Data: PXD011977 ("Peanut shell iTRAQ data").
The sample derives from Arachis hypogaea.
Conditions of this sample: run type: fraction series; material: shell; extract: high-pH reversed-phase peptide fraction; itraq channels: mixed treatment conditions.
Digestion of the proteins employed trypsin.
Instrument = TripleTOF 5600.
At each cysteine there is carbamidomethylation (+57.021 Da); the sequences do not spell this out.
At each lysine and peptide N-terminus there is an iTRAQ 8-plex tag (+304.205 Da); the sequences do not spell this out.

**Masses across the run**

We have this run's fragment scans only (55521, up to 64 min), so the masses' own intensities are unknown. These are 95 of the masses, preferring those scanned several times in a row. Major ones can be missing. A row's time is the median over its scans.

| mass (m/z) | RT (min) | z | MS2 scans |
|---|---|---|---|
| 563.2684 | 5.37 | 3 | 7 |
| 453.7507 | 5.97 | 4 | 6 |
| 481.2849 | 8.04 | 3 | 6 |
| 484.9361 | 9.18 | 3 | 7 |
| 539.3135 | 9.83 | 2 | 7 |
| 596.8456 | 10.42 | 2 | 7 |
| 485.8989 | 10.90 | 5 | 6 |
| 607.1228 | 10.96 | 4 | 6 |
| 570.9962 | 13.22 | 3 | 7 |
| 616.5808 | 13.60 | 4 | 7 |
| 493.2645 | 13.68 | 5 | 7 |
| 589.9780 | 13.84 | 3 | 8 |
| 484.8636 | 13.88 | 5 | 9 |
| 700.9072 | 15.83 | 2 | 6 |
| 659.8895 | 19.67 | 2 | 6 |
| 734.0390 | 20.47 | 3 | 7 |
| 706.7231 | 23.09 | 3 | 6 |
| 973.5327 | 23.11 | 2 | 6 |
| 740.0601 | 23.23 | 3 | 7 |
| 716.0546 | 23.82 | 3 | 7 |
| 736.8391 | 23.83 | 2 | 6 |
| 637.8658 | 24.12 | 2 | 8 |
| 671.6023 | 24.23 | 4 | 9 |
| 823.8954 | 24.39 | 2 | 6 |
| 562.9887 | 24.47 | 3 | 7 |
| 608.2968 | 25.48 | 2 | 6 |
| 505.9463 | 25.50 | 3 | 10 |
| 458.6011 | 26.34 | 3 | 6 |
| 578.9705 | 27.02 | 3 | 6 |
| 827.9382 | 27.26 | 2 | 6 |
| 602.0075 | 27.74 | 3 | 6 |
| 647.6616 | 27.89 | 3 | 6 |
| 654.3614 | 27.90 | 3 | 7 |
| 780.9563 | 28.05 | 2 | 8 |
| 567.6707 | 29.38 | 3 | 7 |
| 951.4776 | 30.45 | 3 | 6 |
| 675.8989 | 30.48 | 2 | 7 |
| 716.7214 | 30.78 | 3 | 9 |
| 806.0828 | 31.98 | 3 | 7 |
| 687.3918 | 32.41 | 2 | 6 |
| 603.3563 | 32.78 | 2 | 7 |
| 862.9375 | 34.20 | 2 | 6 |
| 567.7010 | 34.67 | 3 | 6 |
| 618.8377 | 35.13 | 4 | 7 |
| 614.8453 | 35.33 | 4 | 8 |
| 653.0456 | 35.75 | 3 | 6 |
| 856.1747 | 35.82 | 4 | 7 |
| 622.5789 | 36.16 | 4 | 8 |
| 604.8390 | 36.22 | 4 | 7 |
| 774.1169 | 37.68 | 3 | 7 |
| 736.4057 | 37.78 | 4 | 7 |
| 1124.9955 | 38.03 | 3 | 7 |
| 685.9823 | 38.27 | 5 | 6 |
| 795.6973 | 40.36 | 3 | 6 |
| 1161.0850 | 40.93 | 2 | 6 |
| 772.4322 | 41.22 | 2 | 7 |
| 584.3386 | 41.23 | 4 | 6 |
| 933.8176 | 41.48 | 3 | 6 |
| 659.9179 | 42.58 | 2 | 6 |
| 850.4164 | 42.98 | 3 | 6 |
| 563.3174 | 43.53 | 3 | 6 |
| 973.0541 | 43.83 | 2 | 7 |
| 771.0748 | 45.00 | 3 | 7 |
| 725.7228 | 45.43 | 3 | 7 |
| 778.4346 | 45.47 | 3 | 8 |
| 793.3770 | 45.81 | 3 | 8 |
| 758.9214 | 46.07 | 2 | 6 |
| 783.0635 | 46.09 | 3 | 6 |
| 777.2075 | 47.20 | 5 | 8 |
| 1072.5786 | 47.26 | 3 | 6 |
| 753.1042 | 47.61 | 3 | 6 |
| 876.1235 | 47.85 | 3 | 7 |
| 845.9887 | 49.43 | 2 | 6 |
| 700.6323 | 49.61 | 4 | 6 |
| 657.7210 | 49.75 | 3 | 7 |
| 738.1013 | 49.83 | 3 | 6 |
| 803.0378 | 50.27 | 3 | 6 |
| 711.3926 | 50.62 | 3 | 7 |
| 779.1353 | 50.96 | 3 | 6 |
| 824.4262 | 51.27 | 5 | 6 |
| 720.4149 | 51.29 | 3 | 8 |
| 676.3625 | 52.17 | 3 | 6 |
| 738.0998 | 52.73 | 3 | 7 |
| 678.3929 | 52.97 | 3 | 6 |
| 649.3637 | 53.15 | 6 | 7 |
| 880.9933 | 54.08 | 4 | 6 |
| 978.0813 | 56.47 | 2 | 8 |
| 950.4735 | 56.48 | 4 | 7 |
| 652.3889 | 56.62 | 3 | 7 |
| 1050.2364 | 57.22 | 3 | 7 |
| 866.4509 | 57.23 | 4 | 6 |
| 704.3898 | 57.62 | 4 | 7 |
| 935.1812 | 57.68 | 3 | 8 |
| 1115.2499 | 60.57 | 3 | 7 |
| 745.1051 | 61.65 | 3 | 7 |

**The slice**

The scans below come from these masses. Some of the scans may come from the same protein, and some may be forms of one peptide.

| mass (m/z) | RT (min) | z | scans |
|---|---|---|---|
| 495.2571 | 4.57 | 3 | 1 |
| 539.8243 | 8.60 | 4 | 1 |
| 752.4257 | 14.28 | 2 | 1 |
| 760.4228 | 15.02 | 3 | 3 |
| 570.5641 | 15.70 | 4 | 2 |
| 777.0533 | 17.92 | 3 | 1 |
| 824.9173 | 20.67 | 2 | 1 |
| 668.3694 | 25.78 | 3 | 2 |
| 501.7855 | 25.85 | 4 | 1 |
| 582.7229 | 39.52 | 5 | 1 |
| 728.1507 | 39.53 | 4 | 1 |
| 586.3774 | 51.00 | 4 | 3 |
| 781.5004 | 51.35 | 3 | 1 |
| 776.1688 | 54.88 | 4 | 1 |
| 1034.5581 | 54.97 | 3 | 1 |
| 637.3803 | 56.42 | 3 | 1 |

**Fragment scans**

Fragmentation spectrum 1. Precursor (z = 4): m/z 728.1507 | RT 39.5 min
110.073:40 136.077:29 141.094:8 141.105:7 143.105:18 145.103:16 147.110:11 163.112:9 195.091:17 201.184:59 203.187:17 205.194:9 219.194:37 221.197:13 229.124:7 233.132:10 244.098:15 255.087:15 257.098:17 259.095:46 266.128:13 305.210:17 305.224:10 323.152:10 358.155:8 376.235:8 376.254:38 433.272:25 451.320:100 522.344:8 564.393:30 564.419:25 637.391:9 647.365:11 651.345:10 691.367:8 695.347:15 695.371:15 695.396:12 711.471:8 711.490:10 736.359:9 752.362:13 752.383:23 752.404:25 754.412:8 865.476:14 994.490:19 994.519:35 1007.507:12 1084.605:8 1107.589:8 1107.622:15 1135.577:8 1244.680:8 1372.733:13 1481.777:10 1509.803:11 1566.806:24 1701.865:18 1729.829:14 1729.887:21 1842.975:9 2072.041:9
What each peak is: 451.320 = y1, 110.073 = imm H, 376.254 = b1, 994.519 = b7, 564.393 = y2, 136.077 = imm Y, 433.272 = b2, 1566.806 = b13, 752.383 = b5, 1729.887 = b14, 1701.865 = a14, 695.371 = b4, 865.476 = b6, 266.128 = internal HGA, 1372.733 = b11, 1509.803 = b12, 651.345 = b10++, 1842.975 = b15, 711.471 = y3, 1107.589 = b8, 1244.680 = b9, 358.155 = internal HGY
Proposed peptide: AGFDGIEIHGAHGYLIDQFLK (99%)
Protein: NADH:flavin oxidoreductase/NADH oxidase N-terminal domain-containing protein (Ahy_Scaffold9g108598, A0A444WMX5)

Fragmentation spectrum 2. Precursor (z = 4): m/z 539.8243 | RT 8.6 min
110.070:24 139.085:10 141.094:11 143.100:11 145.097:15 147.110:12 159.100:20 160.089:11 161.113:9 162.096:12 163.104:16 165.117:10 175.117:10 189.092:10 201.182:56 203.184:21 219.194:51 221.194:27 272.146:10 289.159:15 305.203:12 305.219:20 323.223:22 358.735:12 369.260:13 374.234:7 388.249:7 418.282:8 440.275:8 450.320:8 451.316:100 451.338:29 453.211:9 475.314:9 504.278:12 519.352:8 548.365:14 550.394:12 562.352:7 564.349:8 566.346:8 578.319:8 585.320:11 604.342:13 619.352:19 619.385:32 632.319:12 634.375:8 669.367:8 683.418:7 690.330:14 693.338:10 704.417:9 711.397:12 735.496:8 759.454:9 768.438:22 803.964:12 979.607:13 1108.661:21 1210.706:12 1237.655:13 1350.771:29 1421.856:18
What each peak is: 451.316 = y1, 1350.771 = b6, 768.438 = b8++, 1108.661 = b4, 619.352 = b5++, 369.260 = b1++, 979.607 = b3, 550.394 = y2, 803.964 = b9++
Proposed peptide: KNQEEIANAVK (99%)
Protein: Tripeptidyl-peptidase 2 (Ahy_A09g042494, A0A445BG52)

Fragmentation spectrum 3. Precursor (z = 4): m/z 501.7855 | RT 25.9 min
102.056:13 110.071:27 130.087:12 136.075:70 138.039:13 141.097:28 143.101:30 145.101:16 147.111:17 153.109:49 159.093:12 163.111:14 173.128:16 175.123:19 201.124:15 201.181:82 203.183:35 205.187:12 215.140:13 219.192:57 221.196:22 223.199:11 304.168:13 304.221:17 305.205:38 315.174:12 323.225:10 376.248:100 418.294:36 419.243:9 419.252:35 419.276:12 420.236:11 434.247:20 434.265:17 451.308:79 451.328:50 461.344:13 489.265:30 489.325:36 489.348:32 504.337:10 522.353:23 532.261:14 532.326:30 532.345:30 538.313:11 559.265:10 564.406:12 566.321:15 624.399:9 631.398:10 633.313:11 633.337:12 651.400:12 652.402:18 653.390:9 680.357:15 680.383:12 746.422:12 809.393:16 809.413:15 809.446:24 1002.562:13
What each peak is: 419.252 = b1, 522.353 = y2, 652.402 = y3 13C, 566.321 = b2, 809.413 = b4, 680.357 = b3, 102.056 = imm E, 651.400 = y3
Proposed peptide: NFNEITSIEEAK isolated at M+1 (65%)
Protein: Matrin-type domain-containing protein (Ahy_A07g034067, A0A445CB76), if the peptide is right

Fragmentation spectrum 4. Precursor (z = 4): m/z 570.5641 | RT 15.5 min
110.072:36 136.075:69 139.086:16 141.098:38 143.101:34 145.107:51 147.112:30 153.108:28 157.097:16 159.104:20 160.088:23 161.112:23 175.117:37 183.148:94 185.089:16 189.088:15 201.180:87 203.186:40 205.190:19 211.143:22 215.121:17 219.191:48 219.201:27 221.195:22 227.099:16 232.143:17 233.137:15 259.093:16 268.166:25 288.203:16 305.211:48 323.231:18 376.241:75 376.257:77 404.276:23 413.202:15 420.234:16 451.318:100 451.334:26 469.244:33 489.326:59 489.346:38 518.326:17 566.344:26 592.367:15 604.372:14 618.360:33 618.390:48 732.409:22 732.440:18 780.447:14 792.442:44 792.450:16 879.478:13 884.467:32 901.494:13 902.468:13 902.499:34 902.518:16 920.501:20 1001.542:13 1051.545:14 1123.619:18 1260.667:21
What each peak is: 451.318 = y1, 376.257 = b1, 489.326 = b2, 305.211 = whole tag, 792.442 = y4, 902.499 = b6-H2O, 469.244 = internal PIGNS, 566.344 = y2, 268.166 = internal PIG, 732.409 = b4, 1260.667 = y9, 920.501 = b6, 1001.542 = b7-H2O, 879.478 = y5
Proposed peptide: ALENTSVPIGNSPEDK (99%)
Protein: Tripeptidyl-peptidase 2 (Ahy_A09g042494, A0A445BG52)

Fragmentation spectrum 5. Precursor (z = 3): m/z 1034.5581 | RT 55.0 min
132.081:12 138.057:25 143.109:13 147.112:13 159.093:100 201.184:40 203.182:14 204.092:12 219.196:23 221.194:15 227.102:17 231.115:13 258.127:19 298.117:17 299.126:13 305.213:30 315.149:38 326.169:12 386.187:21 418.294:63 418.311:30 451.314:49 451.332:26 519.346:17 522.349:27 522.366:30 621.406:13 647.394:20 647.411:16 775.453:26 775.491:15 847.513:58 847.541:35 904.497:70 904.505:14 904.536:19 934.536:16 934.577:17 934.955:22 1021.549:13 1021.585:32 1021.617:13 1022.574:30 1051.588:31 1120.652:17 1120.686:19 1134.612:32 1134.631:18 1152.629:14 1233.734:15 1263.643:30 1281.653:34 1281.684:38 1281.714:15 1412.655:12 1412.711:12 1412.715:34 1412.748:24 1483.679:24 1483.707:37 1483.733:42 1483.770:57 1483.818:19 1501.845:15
What each peak is: 159.093 = imm W, 418.294 = b1, 847.513 = y5, 451.314 = y1, 1483.733 = b10, 1281.653 = b8, 1021.585 = y7, 1134.612 = b7-H2O, 1051.588 = b6, 1263.643 = b8-H2O, 305.213 = whole tag, 522.349 = y2, 775.453 = b4, 519.346 = b2, 1120.652 = y8, 647.411 = b3, 934.536 = y6, 1233.734 = y9, 1152.629 = b7, 904.505 = b5, 1412.711 = b9, 326.169 = internal PEV
Proposed peptide: ITQQEFTEMAWQAIVSSPEVAK (99%)
Protein: a variant or close relative of Clp R domain-containing protein (Ahy_B10g105633, A0A444X8J1)

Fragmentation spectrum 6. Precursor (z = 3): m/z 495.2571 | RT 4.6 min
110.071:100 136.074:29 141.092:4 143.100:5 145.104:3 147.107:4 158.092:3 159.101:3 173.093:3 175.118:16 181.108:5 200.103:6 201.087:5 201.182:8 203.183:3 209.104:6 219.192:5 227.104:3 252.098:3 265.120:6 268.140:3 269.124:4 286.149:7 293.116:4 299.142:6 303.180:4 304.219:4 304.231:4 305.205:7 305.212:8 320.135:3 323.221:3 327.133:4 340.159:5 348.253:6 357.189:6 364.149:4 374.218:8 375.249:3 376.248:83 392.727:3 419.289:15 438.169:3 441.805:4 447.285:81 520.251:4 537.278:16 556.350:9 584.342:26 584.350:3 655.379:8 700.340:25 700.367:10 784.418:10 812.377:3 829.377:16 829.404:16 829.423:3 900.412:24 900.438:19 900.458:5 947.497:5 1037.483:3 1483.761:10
What each peak is: 110.071 = imm H, 376.248 = b1, 447.285 = b2, 136.074 = imm Y, 584.342 = b3, 700.340 = y5, 900.412 = y7, 829.377 = y6, 537.278 = y4, 175.118 = y1, 419.289 = a2, 1483.761 = prec, 784.418 = b5, 556.350 = a3, 655.379 = b4, 305.212 = whole tag, 374.218 = y3, 286.149 = y2-NH3, 209.104 = internal AH, 357.189 = y3-NH3, 200.103 = internal AQ, 348.253 = a1, 201.087 = internal AE, 181.108 = internal AH-CO, 947.497 = b6, 327.133 = internal YY, 364.149 = internal AEY, 520.251 = y4-NH3, 303.180 = y2, 173.093 = internal AE-CO, 158.092 = y1-NH3, 1037.483 = y8
Proposed peptide: AAHAEYYAQR (99%)
Protein: NADH:flavin oxidoreductase/NADH oxidase N-terminal domain-containing protein (Ahy_Scaffold9g108598, A0A444WMX5)

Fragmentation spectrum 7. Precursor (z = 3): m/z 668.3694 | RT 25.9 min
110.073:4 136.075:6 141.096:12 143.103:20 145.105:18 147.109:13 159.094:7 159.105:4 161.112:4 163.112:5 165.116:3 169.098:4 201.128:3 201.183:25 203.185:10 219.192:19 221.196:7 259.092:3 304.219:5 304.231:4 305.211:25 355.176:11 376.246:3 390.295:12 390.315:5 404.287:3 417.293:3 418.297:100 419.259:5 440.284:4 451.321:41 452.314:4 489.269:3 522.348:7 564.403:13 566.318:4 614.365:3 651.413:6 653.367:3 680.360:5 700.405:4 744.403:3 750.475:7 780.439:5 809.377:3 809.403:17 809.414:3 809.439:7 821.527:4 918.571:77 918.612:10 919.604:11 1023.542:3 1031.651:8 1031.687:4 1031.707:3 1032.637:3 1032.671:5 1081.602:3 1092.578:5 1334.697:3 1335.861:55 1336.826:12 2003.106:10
What each peak is: 451.321 = y1, 305.211 = whole tag, 522.348 = y2, 680.360 = b3, 1092.578 = b7-H2O, 419.259 = b1, 780.439 = y4, 566.318 = b2, 1081.602 = y7, 653.367 = y9-H2O++, 1023.542 = b6, 1334.697 = b9-H2O, 809.414 = b4
Proposed peptide: NFNEITSIEEAK (90%)
Protein: Matrin-type domain-containing protein (Ahy_A07g034067, A0A445CB76)

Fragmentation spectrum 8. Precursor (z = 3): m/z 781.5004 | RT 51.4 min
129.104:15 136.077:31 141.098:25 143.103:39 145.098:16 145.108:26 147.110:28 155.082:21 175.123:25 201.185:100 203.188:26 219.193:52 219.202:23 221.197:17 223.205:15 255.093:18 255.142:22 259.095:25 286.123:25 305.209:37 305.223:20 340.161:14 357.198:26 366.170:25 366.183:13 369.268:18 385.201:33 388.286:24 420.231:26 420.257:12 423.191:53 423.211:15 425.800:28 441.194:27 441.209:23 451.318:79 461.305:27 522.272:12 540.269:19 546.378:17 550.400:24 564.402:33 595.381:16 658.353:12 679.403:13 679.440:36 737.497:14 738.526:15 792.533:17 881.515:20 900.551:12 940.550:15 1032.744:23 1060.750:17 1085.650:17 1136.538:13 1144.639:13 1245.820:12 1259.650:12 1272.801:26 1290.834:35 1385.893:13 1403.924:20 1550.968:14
What each peak is: 451.318 = y1, 679.440 = y3, 1290.834 = b6, 564.402 = y2, 425.800 = b2++, 1272.801 = b6-H2O, 1032.744 = a4, 1403.924 = b7, 1060.750 = b4, 595.381 = b5++, 1550.968 = b8, 1385.893 = b7-H2O
Proposed peptide: KLPLETIFLDIK (99%)
Protein: Methylthioribose-1-phosphate isomerase (Ahy_A08g040718, A0A445C039)

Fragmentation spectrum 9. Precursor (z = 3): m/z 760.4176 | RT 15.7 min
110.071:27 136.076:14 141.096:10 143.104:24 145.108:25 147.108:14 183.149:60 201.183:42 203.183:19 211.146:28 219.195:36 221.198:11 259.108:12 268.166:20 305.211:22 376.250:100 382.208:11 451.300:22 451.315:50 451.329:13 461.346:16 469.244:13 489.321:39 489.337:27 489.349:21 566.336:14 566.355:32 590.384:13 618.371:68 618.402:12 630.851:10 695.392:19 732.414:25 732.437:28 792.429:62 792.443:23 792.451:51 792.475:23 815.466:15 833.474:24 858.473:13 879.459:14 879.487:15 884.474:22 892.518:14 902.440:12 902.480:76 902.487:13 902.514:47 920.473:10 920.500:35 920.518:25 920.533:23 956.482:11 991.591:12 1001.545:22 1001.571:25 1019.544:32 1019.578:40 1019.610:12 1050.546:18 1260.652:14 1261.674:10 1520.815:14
The same neutral mass as scan 4, in a different charge state and at about the same time. The peaks in common include scan 4's b2, b4, b6, y1, y2, y4, y5 and y9.
What each peak is: 376.250 = b1, 618.371 = b3, 451.315 = y1, 1019.578 = b7, 920.500 = b6, 489.337 = b2, 732.414 = b4, 833.474 = b5, 792.443 = y4, 305.211 = whole tag, 1001.545 = b7-H2O, 268.166 = internal PIG, 695.392 = y3, 1050.546 = y7, 461.346 = a2, 815.466 = b5-H2O, 1260.652 = y9, 566.336 = y2, 879.459 = y5, 469.244 = internal PIGNS, 590.384 = a3, 902.487 = b6-H2O, 382.208 = internal PIGN, 630.851 = y9++
Proposed peptide: ALENTSVPIGNSPEDK (99%)
Protein: Tripeptidyl-peptidase 2 (Ahy_A09g042494, A0A445BG52)

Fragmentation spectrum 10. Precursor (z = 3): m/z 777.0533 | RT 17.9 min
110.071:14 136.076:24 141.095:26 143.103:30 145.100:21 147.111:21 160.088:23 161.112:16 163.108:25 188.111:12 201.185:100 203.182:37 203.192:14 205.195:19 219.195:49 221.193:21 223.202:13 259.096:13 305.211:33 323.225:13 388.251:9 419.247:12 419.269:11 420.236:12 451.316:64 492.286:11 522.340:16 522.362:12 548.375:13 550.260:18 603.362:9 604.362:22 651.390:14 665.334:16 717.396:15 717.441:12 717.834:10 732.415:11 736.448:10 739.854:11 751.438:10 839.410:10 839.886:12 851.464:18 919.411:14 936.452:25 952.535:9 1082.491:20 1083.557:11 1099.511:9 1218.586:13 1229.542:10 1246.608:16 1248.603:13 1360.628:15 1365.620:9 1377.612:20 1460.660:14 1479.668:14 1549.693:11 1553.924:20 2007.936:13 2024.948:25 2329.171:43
What each peak is: 451.316 = y1, 305.211 = whole tag, 936.452 = b5, 136.076 = imm Y, 1082.491 = b6-NH3, 1377.612 = b8, 851.464 = y5, 550.260 = b6++, 665.334 = b3, 1460.660 = b9-H2O, 651.390 = y3, 919.411 = b5-NH3, 839.886 = b11++, 419.247 = b1, 522.362 = y2, 1083.557 = y7, 1549.693 = b10, 739.854 = b9++, 1229.542 = b7-NH3, 952.535 = y6, 1099.511 = b6
Proposed peptide: NMDRDYFMTAEEAK (99%)
Protein: ATP-dependent Clp protease proteolytic subunit (Ahy_A03g016283, A0A445E2R1)

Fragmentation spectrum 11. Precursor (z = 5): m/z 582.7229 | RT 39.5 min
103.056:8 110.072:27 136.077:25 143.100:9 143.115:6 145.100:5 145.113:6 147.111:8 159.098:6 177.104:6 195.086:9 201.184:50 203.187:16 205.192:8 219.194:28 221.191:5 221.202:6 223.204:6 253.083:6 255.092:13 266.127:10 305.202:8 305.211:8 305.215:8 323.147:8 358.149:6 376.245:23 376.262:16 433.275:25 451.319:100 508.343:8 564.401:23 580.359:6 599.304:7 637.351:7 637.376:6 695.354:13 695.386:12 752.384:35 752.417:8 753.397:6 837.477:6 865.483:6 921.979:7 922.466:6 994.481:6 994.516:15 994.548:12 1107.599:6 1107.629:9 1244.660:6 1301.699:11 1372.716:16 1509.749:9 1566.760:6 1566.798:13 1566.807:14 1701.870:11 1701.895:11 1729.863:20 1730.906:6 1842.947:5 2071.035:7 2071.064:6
The same neutral mass as scan 1, in a different charge state and at about the same time. The peaks in common include scan 1's b8, b9, b11, b13, b14, b15, y1 and y2.
What each peak is: 451.319 = y1, 752.384 = b5, 110.072 = imm H, 136.077 = imm Y, 433.275 = b2, 376.245 = b1, 564.401 = y2, 1729.863 = b14, 1372.716 = b11, 994.516 = b7, 1566.798 = b13, 1301.699 = b10, 1701.870 = a14, 266.127 = internal HGA, 195.086 = internal HG, 305.215 = whole tag, 323.147 = internal GAHG, 921.979 = b15++, 2071.064 = b17, 1107.599 = b8, 358.149 = internal HGY, 1244.660 = b9, 837.477 = a6, 865.483 = b6, 1842.947 = b15
Proposed peptide: AGFDGIEIHGAHGYLIDQFLK (99%)
Protein: NADH:flavin oxidoreductase/NADH oxidase N-terminal domain-containing protein (Ahy_Scaffold9g108598, A0A444WMX5)

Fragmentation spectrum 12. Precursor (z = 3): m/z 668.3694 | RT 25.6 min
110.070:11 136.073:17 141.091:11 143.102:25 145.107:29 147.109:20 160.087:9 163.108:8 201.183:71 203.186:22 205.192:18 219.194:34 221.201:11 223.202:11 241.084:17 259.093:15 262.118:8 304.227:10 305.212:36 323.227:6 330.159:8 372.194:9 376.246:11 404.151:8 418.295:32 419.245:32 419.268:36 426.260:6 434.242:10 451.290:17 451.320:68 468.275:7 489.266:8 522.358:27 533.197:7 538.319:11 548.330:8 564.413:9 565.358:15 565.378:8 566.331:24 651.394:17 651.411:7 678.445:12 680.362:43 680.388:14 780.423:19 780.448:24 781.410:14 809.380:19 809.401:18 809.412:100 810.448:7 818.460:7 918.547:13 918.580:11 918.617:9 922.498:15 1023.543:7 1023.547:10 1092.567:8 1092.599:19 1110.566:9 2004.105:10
The same precursor as scan 7 and at about the same time. The peaks in common include scan 7's b2, b3, b4, b6, y1, y2 and y4.
What each peak is: 809.412 = b4, 451.320 = y1, 680.362 = b3, 305.212 = whole tag, 522.358 = y2, 780.448 = y4, 566.331 = b2, 651.394 = y3, 922.498 = b5, 538.319 = a2, 1110.566 = b7, 1092.567 = b7-H2O, 1023.543 = b6
Proposed peptide: NFNEITSIEEAK (99%)
Protein: Matrin-type domain-containing protein (Ahy_A07g034067, A0A445CB76)

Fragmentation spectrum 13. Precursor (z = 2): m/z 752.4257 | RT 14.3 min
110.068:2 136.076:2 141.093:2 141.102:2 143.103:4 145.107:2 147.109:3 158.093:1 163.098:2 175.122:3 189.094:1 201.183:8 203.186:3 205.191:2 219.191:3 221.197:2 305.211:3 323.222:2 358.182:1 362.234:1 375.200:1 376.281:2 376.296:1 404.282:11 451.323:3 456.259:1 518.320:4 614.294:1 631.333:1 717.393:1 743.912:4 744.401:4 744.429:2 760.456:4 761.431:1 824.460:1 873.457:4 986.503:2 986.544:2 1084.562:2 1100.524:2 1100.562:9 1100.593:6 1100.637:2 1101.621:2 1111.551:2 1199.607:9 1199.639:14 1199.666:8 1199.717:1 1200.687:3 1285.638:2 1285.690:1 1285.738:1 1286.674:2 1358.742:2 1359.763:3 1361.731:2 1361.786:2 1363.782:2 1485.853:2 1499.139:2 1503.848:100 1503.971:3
What each peak is: 1503.848 = prec, 404.282 = b1, 1100.562 = y9, 743.912 = prec-NH3++, 873.457 = y7, 744.401 = y6, 760.456 = b4, 518.320 = b2, 305.211 = whole tag, 1200.687 = b8, 175.122 = y1, 376.281 = a1, 986.544 = y8, 158.093 = y1-NH3, 614.294 = y5-NH3, 375.200 = y3
Proposed peptide: VNLEIQQAER (99%)
Protein: Clp R domain-containing protein (Ahy_B10g105633, A0A444X8J1)

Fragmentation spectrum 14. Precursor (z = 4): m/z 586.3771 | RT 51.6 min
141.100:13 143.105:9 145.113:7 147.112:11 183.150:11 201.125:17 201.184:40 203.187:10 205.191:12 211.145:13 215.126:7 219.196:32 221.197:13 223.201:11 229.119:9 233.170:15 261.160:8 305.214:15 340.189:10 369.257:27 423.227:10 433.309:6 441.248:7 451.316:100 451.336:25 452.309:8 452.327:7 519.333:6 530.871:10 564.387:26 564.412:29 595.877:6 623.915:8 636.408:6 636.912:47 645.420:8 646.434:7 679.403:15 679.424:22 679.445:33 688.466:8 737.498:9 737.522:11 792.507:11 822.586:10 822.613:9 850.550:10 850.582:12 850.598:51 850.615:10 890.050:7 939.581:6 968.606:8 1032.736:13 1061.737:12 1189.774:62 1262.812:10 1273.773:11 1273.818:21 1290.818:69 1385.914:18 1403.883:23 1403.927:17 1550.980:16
Same neutral mass as scan 8, in a different charge state and at about the same time. Shared peaks include scan 8's b6, b7, b8, y1 and y2.
What each peak is: 451.316 = y1, 1290.818 = b6, 1189.774 = b5, 850.598 = b2, 636.912 = b6-H2O++, 564.412 = y2, 369.257 = b1++, 679.424 = y3, 1273.818 = b6-NH3, 1385.914 = b7-H2O, 1403.927 = b7, 201.125 = internal LD-CO, 1550.980 = b8, 305.214 = whole tag, 211.145 = internal LP, 183.150 = internal LP-CO, 792.507 = y4, 737.522 = b1, 340.189 = internal PLE, 530.871 = b4++, 822.613 = a2, 229.119 = internal LD, 261.160 = internal IF, 890.050 = b10++, 433.309 = y1-H2O, 939.581 = y5
Proposed peptide: KLPLETIFLDIK (99%)
Protein: Methylthioribose-1-phosphate isomerase (Ahy_A08g040718, A0A445C039)

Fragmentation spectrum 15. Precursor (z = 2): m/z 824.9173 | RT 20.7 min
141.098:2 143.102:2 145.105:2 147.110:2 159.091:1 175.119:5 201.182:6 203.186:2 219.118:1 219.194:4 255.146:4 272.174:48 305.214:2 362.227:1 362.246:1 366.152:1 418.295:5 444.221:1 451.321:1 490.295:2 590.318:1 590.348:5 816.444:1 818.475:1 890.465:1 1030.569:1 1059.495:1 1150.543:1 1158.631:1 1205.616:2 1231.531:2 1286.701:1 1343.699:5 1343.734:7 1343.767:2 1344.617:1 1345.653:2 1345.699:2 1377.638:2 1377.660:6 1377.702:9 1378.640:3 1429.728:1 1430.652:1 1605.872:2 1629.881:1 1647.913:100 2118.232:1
What each peak is: 272.174 = y2, 1377.660 = b10, 175.119 = y1, 590.348 = b3, 418.295 = b1, 255.146 = y2-NH3, 305.214 = whole tag, 1205.616 = b8, 1231.531 = y11, 890.465 = b5, 444.221 = y4, 1059.495 = y9, 159.091 = imm W
Proposed peptide: LGDWNTVDGDPR (99%)
Protein: Alpha-N-acetylglucosaminidase (Ahy_A08g040565, A0A445BZY6)

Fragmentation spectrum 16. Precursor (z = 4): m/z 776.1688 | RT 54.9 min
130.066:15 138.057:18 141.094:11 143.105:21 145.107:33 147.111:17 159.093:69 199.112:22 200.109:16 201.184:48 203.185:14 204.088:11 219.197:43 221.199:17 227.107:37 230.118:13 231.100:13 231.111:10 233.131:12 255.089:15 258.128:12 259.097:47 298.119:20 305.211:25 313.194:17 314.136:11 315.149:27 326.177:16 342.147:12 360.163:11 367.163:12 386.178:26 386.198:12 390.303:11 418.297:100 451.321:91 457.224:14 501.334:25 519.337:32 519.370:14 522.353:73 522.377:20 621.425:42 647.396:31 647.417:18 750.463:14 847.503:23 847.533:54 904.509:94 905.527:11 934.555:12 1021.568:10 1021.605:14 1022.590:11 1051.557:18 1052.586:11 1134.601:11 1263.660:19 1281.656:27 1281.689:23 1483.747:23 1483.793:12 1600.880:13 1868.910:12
Same neutral mass as scan 5, in a different charge state and at about the same time. Shared peaks include scan 5's b5, b8, b10, y1, y2, y5, y6 and y7.
What each peak is: 418.297 = b1, 904.509 = b5, 451.321 = y1, 522.353 = y2, 159.093 = imm W, 847.533 = y5, 621.425 = y3, 519.337 = b2, 647.396 = b3, 1281.656 = b8, 386.178 = internal AWQ, 501.334 = b2-H2O, 305.211 = whole tag, 1483.747 = b10, 1263.660 = b8-H2O, 1051.557 = b6, 750.463 = y4, 1600.880 = y12-H2O, 1868.910 = b13, 934.555 = y6, 1134.601 = b7-H2O, 314.136 = internal SPE, 390.303 = a1, 1021.568 = y7
Proposed peptide: ITQQEFTEMAWQAIVSSPEVAK (99%)
Protein: a variant or close relative of Clp R domain-containing protein (Ahy_B10g105633, A0A444X8J1)

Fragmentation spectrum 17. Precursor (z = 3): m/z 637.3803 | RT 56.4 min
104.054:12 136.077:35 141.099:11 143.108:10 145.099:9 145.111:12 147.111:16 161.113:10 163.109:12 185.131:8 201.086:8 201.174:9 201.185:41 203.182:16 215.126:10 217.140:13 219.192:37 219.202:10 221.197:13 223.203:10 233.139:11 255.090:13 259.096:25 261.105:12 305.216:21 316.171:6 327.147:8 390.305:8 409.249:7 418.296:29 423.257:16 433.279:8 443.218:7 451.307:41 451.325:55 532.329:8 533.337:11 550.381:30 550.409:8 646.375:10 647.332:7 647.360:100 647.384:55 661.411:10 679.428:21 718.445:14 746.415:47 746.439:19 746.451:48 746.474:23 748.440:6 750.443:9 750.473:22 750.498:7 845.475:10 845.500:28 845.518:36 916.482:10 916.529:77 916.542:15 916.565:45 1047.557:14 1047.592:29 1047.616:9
What each peak is: 647.360 = b3, 451.325 = y1, 550.381 = y2, 418.296 = b1, 1047.592 = b7, 845.500 = b5, 750.473 = y4, 679.428 = y3, 746.439 = b4, 916.542 = b6, 104.054 = imm M, 661.411 = y3-H2O, 1047.616 = y7-H2O, 532.329 = b2, 390.305 = a1, 316.171 = internal AMI
Proposed peptide: LNDVVAMIAEVK (99%)
Protein: Uncharacterized protein ycf23 (Ahy_B03g062081, A0A444ZT98)

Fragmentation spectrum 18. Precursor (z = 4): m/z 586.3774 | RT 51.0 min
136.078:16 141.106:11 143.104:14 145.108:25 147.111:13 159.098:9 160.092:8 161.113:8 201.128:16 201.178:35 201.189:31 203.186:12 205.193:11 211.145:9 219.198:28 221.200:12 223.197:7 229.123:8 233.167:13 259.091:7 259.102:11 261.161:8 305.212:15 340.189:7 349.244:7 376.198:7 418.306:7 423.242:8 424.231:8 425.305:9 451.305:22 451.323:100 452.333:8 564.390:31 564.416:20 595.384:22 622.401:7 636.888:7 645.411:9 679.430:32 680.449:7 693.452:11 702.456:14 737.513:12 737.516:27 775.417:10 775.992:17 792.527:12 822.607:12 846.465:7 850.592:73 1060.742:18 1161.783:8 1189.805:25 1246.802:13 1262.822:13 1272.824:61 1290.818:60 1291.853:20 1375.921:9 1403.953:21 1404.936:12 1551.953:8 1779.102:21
The same neutral mass as scan 8, in a different charge state and at about the same time. Shared peaks include scan 8's b4, b5++, b6, y1 and y3.
What each peak is: 451.323 = y1, 850.592 = b2, 1272.824 = b6-H2O, 1290.818 = b6, 679.430 = y3, 595.384 = b5++, 1779.102 = b10, 1060.742 = b4, 775.992 = b8++, 305.212 = whole tag, 702.456 = b7++, 233.167 = internal IF-CO, 1262.822 = a6, 792.527 = y4, 822.607 = a2, 737.513 = b1, 693.452 = b7-H2O++, 211.145 = internal LP, 261.161 = internal IF, 340.189 = internal PLE
Proposed peptide: KLPLETIFLDIK (99%)
Protein: Methylthioribose-1-phosphate isomerase (Ahy_A08g040718, A0A445C039)

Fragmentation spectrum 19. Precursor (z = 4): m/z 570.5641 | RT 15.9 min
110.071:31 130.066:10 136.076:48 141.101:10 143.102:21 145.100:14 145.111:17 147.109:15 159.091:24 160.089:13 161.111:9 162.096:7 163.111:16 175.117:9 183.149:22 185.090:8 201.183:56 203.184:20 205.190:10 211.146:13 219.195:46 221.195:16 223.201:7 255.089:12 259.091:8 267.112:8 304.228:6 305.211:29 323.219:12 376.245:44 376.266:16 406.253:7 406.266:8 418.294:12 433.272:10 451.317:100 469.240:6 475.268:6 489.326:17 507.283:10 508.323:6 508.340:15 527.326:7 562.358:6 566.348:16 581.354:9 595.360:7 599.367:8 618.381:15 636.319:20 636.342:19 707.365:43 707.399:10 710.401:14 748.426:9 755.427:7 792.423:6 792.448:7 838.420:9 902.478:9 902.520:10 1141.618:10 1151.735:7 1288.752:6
The same precursor as scan 4 and at about the same time. Shared peaks include that scan's b2, y1, y2 and y4.
What each peak is: 451.317 = y1, 376.245 = b1, 305.211 = whole tag, 489.326 = b2, 566.348 = y2, 618.381 = b3, 902.478 = b6-H2O, 792.448 = y4, 469.240 = internal PIGNS
Proposed peptide: ALENTSVPIGNSPEDK (90%)
Protein: Tripeptidyl-peptidase 2 (Ahy_A09g042494, A0A445BG52)

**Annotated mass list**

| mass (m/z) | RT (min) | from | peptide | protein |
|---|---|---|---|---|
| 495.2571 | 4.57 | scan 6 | AAHAEYYAQR | NADH:flavin oxidoreductase/NADH oxidase N-terminal domain-containing protein (A0A444WMX5) |
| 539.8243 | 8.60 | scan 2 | KNQEEIANAVK | Tripeptidyl-peptidase 2 (A0A445BG52) |
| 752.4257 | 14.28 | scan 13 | VNLEIQQAER | Clp R domain-containing protein (A0A444X8J1) |
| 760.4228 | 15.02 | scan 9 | ALENTSVPIGNSPEDK | Tripeptidyl-peptidase 2 (A0A445BG52) |
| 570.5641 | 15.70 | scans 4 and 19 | ALENTSVPIGNSPEDK | Tripeptidyl-peptidase 2 (A0A445BG52) |
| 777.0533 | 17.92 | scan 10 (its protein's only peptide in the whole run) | NMDRDYFMTAEEAK | ATP-dependent Clp protease proteolytic subunit (A0A445E2R1) (rests on one peptide) |
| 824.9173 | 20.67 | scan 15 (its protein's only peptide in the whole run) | LGDWNTVDGDPR | Alpha-N-acetylglucosaminidase (A0A445BZY6) (rests on one peptide) |
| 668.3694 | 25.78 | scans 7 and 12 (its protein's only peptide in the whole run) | NFNEITSIEEAK | Matrin-type domain-containing protein (A0A445CB76) (rests on one peptide) |
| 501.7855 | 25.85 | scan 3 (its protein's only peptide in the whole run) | NFNEITSIEEAK isolated at M+1 (uncertain) | Matrin-type domain-containing protein (A0A445CB76), if the peptide is right (rests on one peptide) |
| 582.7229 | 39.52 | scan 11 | AGFDGIEIHGAHGYLIDQFLK | NADH:flavin oxidoreductase/NADH oxidase N-terminal domain-containing protein (A0A444WMX5) |
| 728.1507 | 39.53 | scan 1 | AGFDGIEIHGAHGYLIDQFLK | NADH:flavin oxidoreductase/NADH oxidase N-terminal domain-containing protein (A0A444WMX5) |
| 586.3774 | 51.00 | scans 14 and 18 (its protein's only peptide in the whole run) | KLPLETIFLDIK | Methylthioribose-1-phosphate isomerase (A0A445C039) (rests on one peptide) |
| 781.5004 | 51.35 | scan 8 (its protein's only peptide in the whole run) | KLPLETIFLDIK | Methylthioribose-1-phosphate isomerase (A0A445C039) (rests on one peptide) |
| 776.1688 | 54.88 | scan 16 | ITQQEFTEMAWQAIVSSPEVAK | a variant or close relative of Clp R domain-containing protein (A0A444X8J1) |
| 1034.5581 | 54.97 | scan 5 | ITQQEFTEMAWQAIVSSPEVAK | a variant or close relative of Clp R domain-containing protein (A0A444X8J1) |
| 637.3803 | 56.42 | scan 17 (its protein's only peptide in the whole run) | LNDVVAMIAEVK | Uncharacterized protein ycf23 (A0A444ZT98) (rests on one peptide) |

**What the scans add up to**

- Scans 1, 6 and 11: 2 peptides of NADH:flavin oxidoreductase/NADH oxidase N-terminal domain-containing protein (Ahy_Scaffold9g108598, A0A444WMX5). These scans cover residues 101-110 and 222-242 of its 439 residues.
- Scans 2, 4, 9 and 19: 2 peptides of Tripeptidyl-peptidase 2 (Ahy_A09g042494, A0A445BG52). These scans cover residues 241-251 and 594-609 of its 1391 residues.
- Scans 5, 13 and 16: 2 peptides of Clp R domain-containing protein (Ahy_B10g105633, A0A444X8J1) or of its close relatives.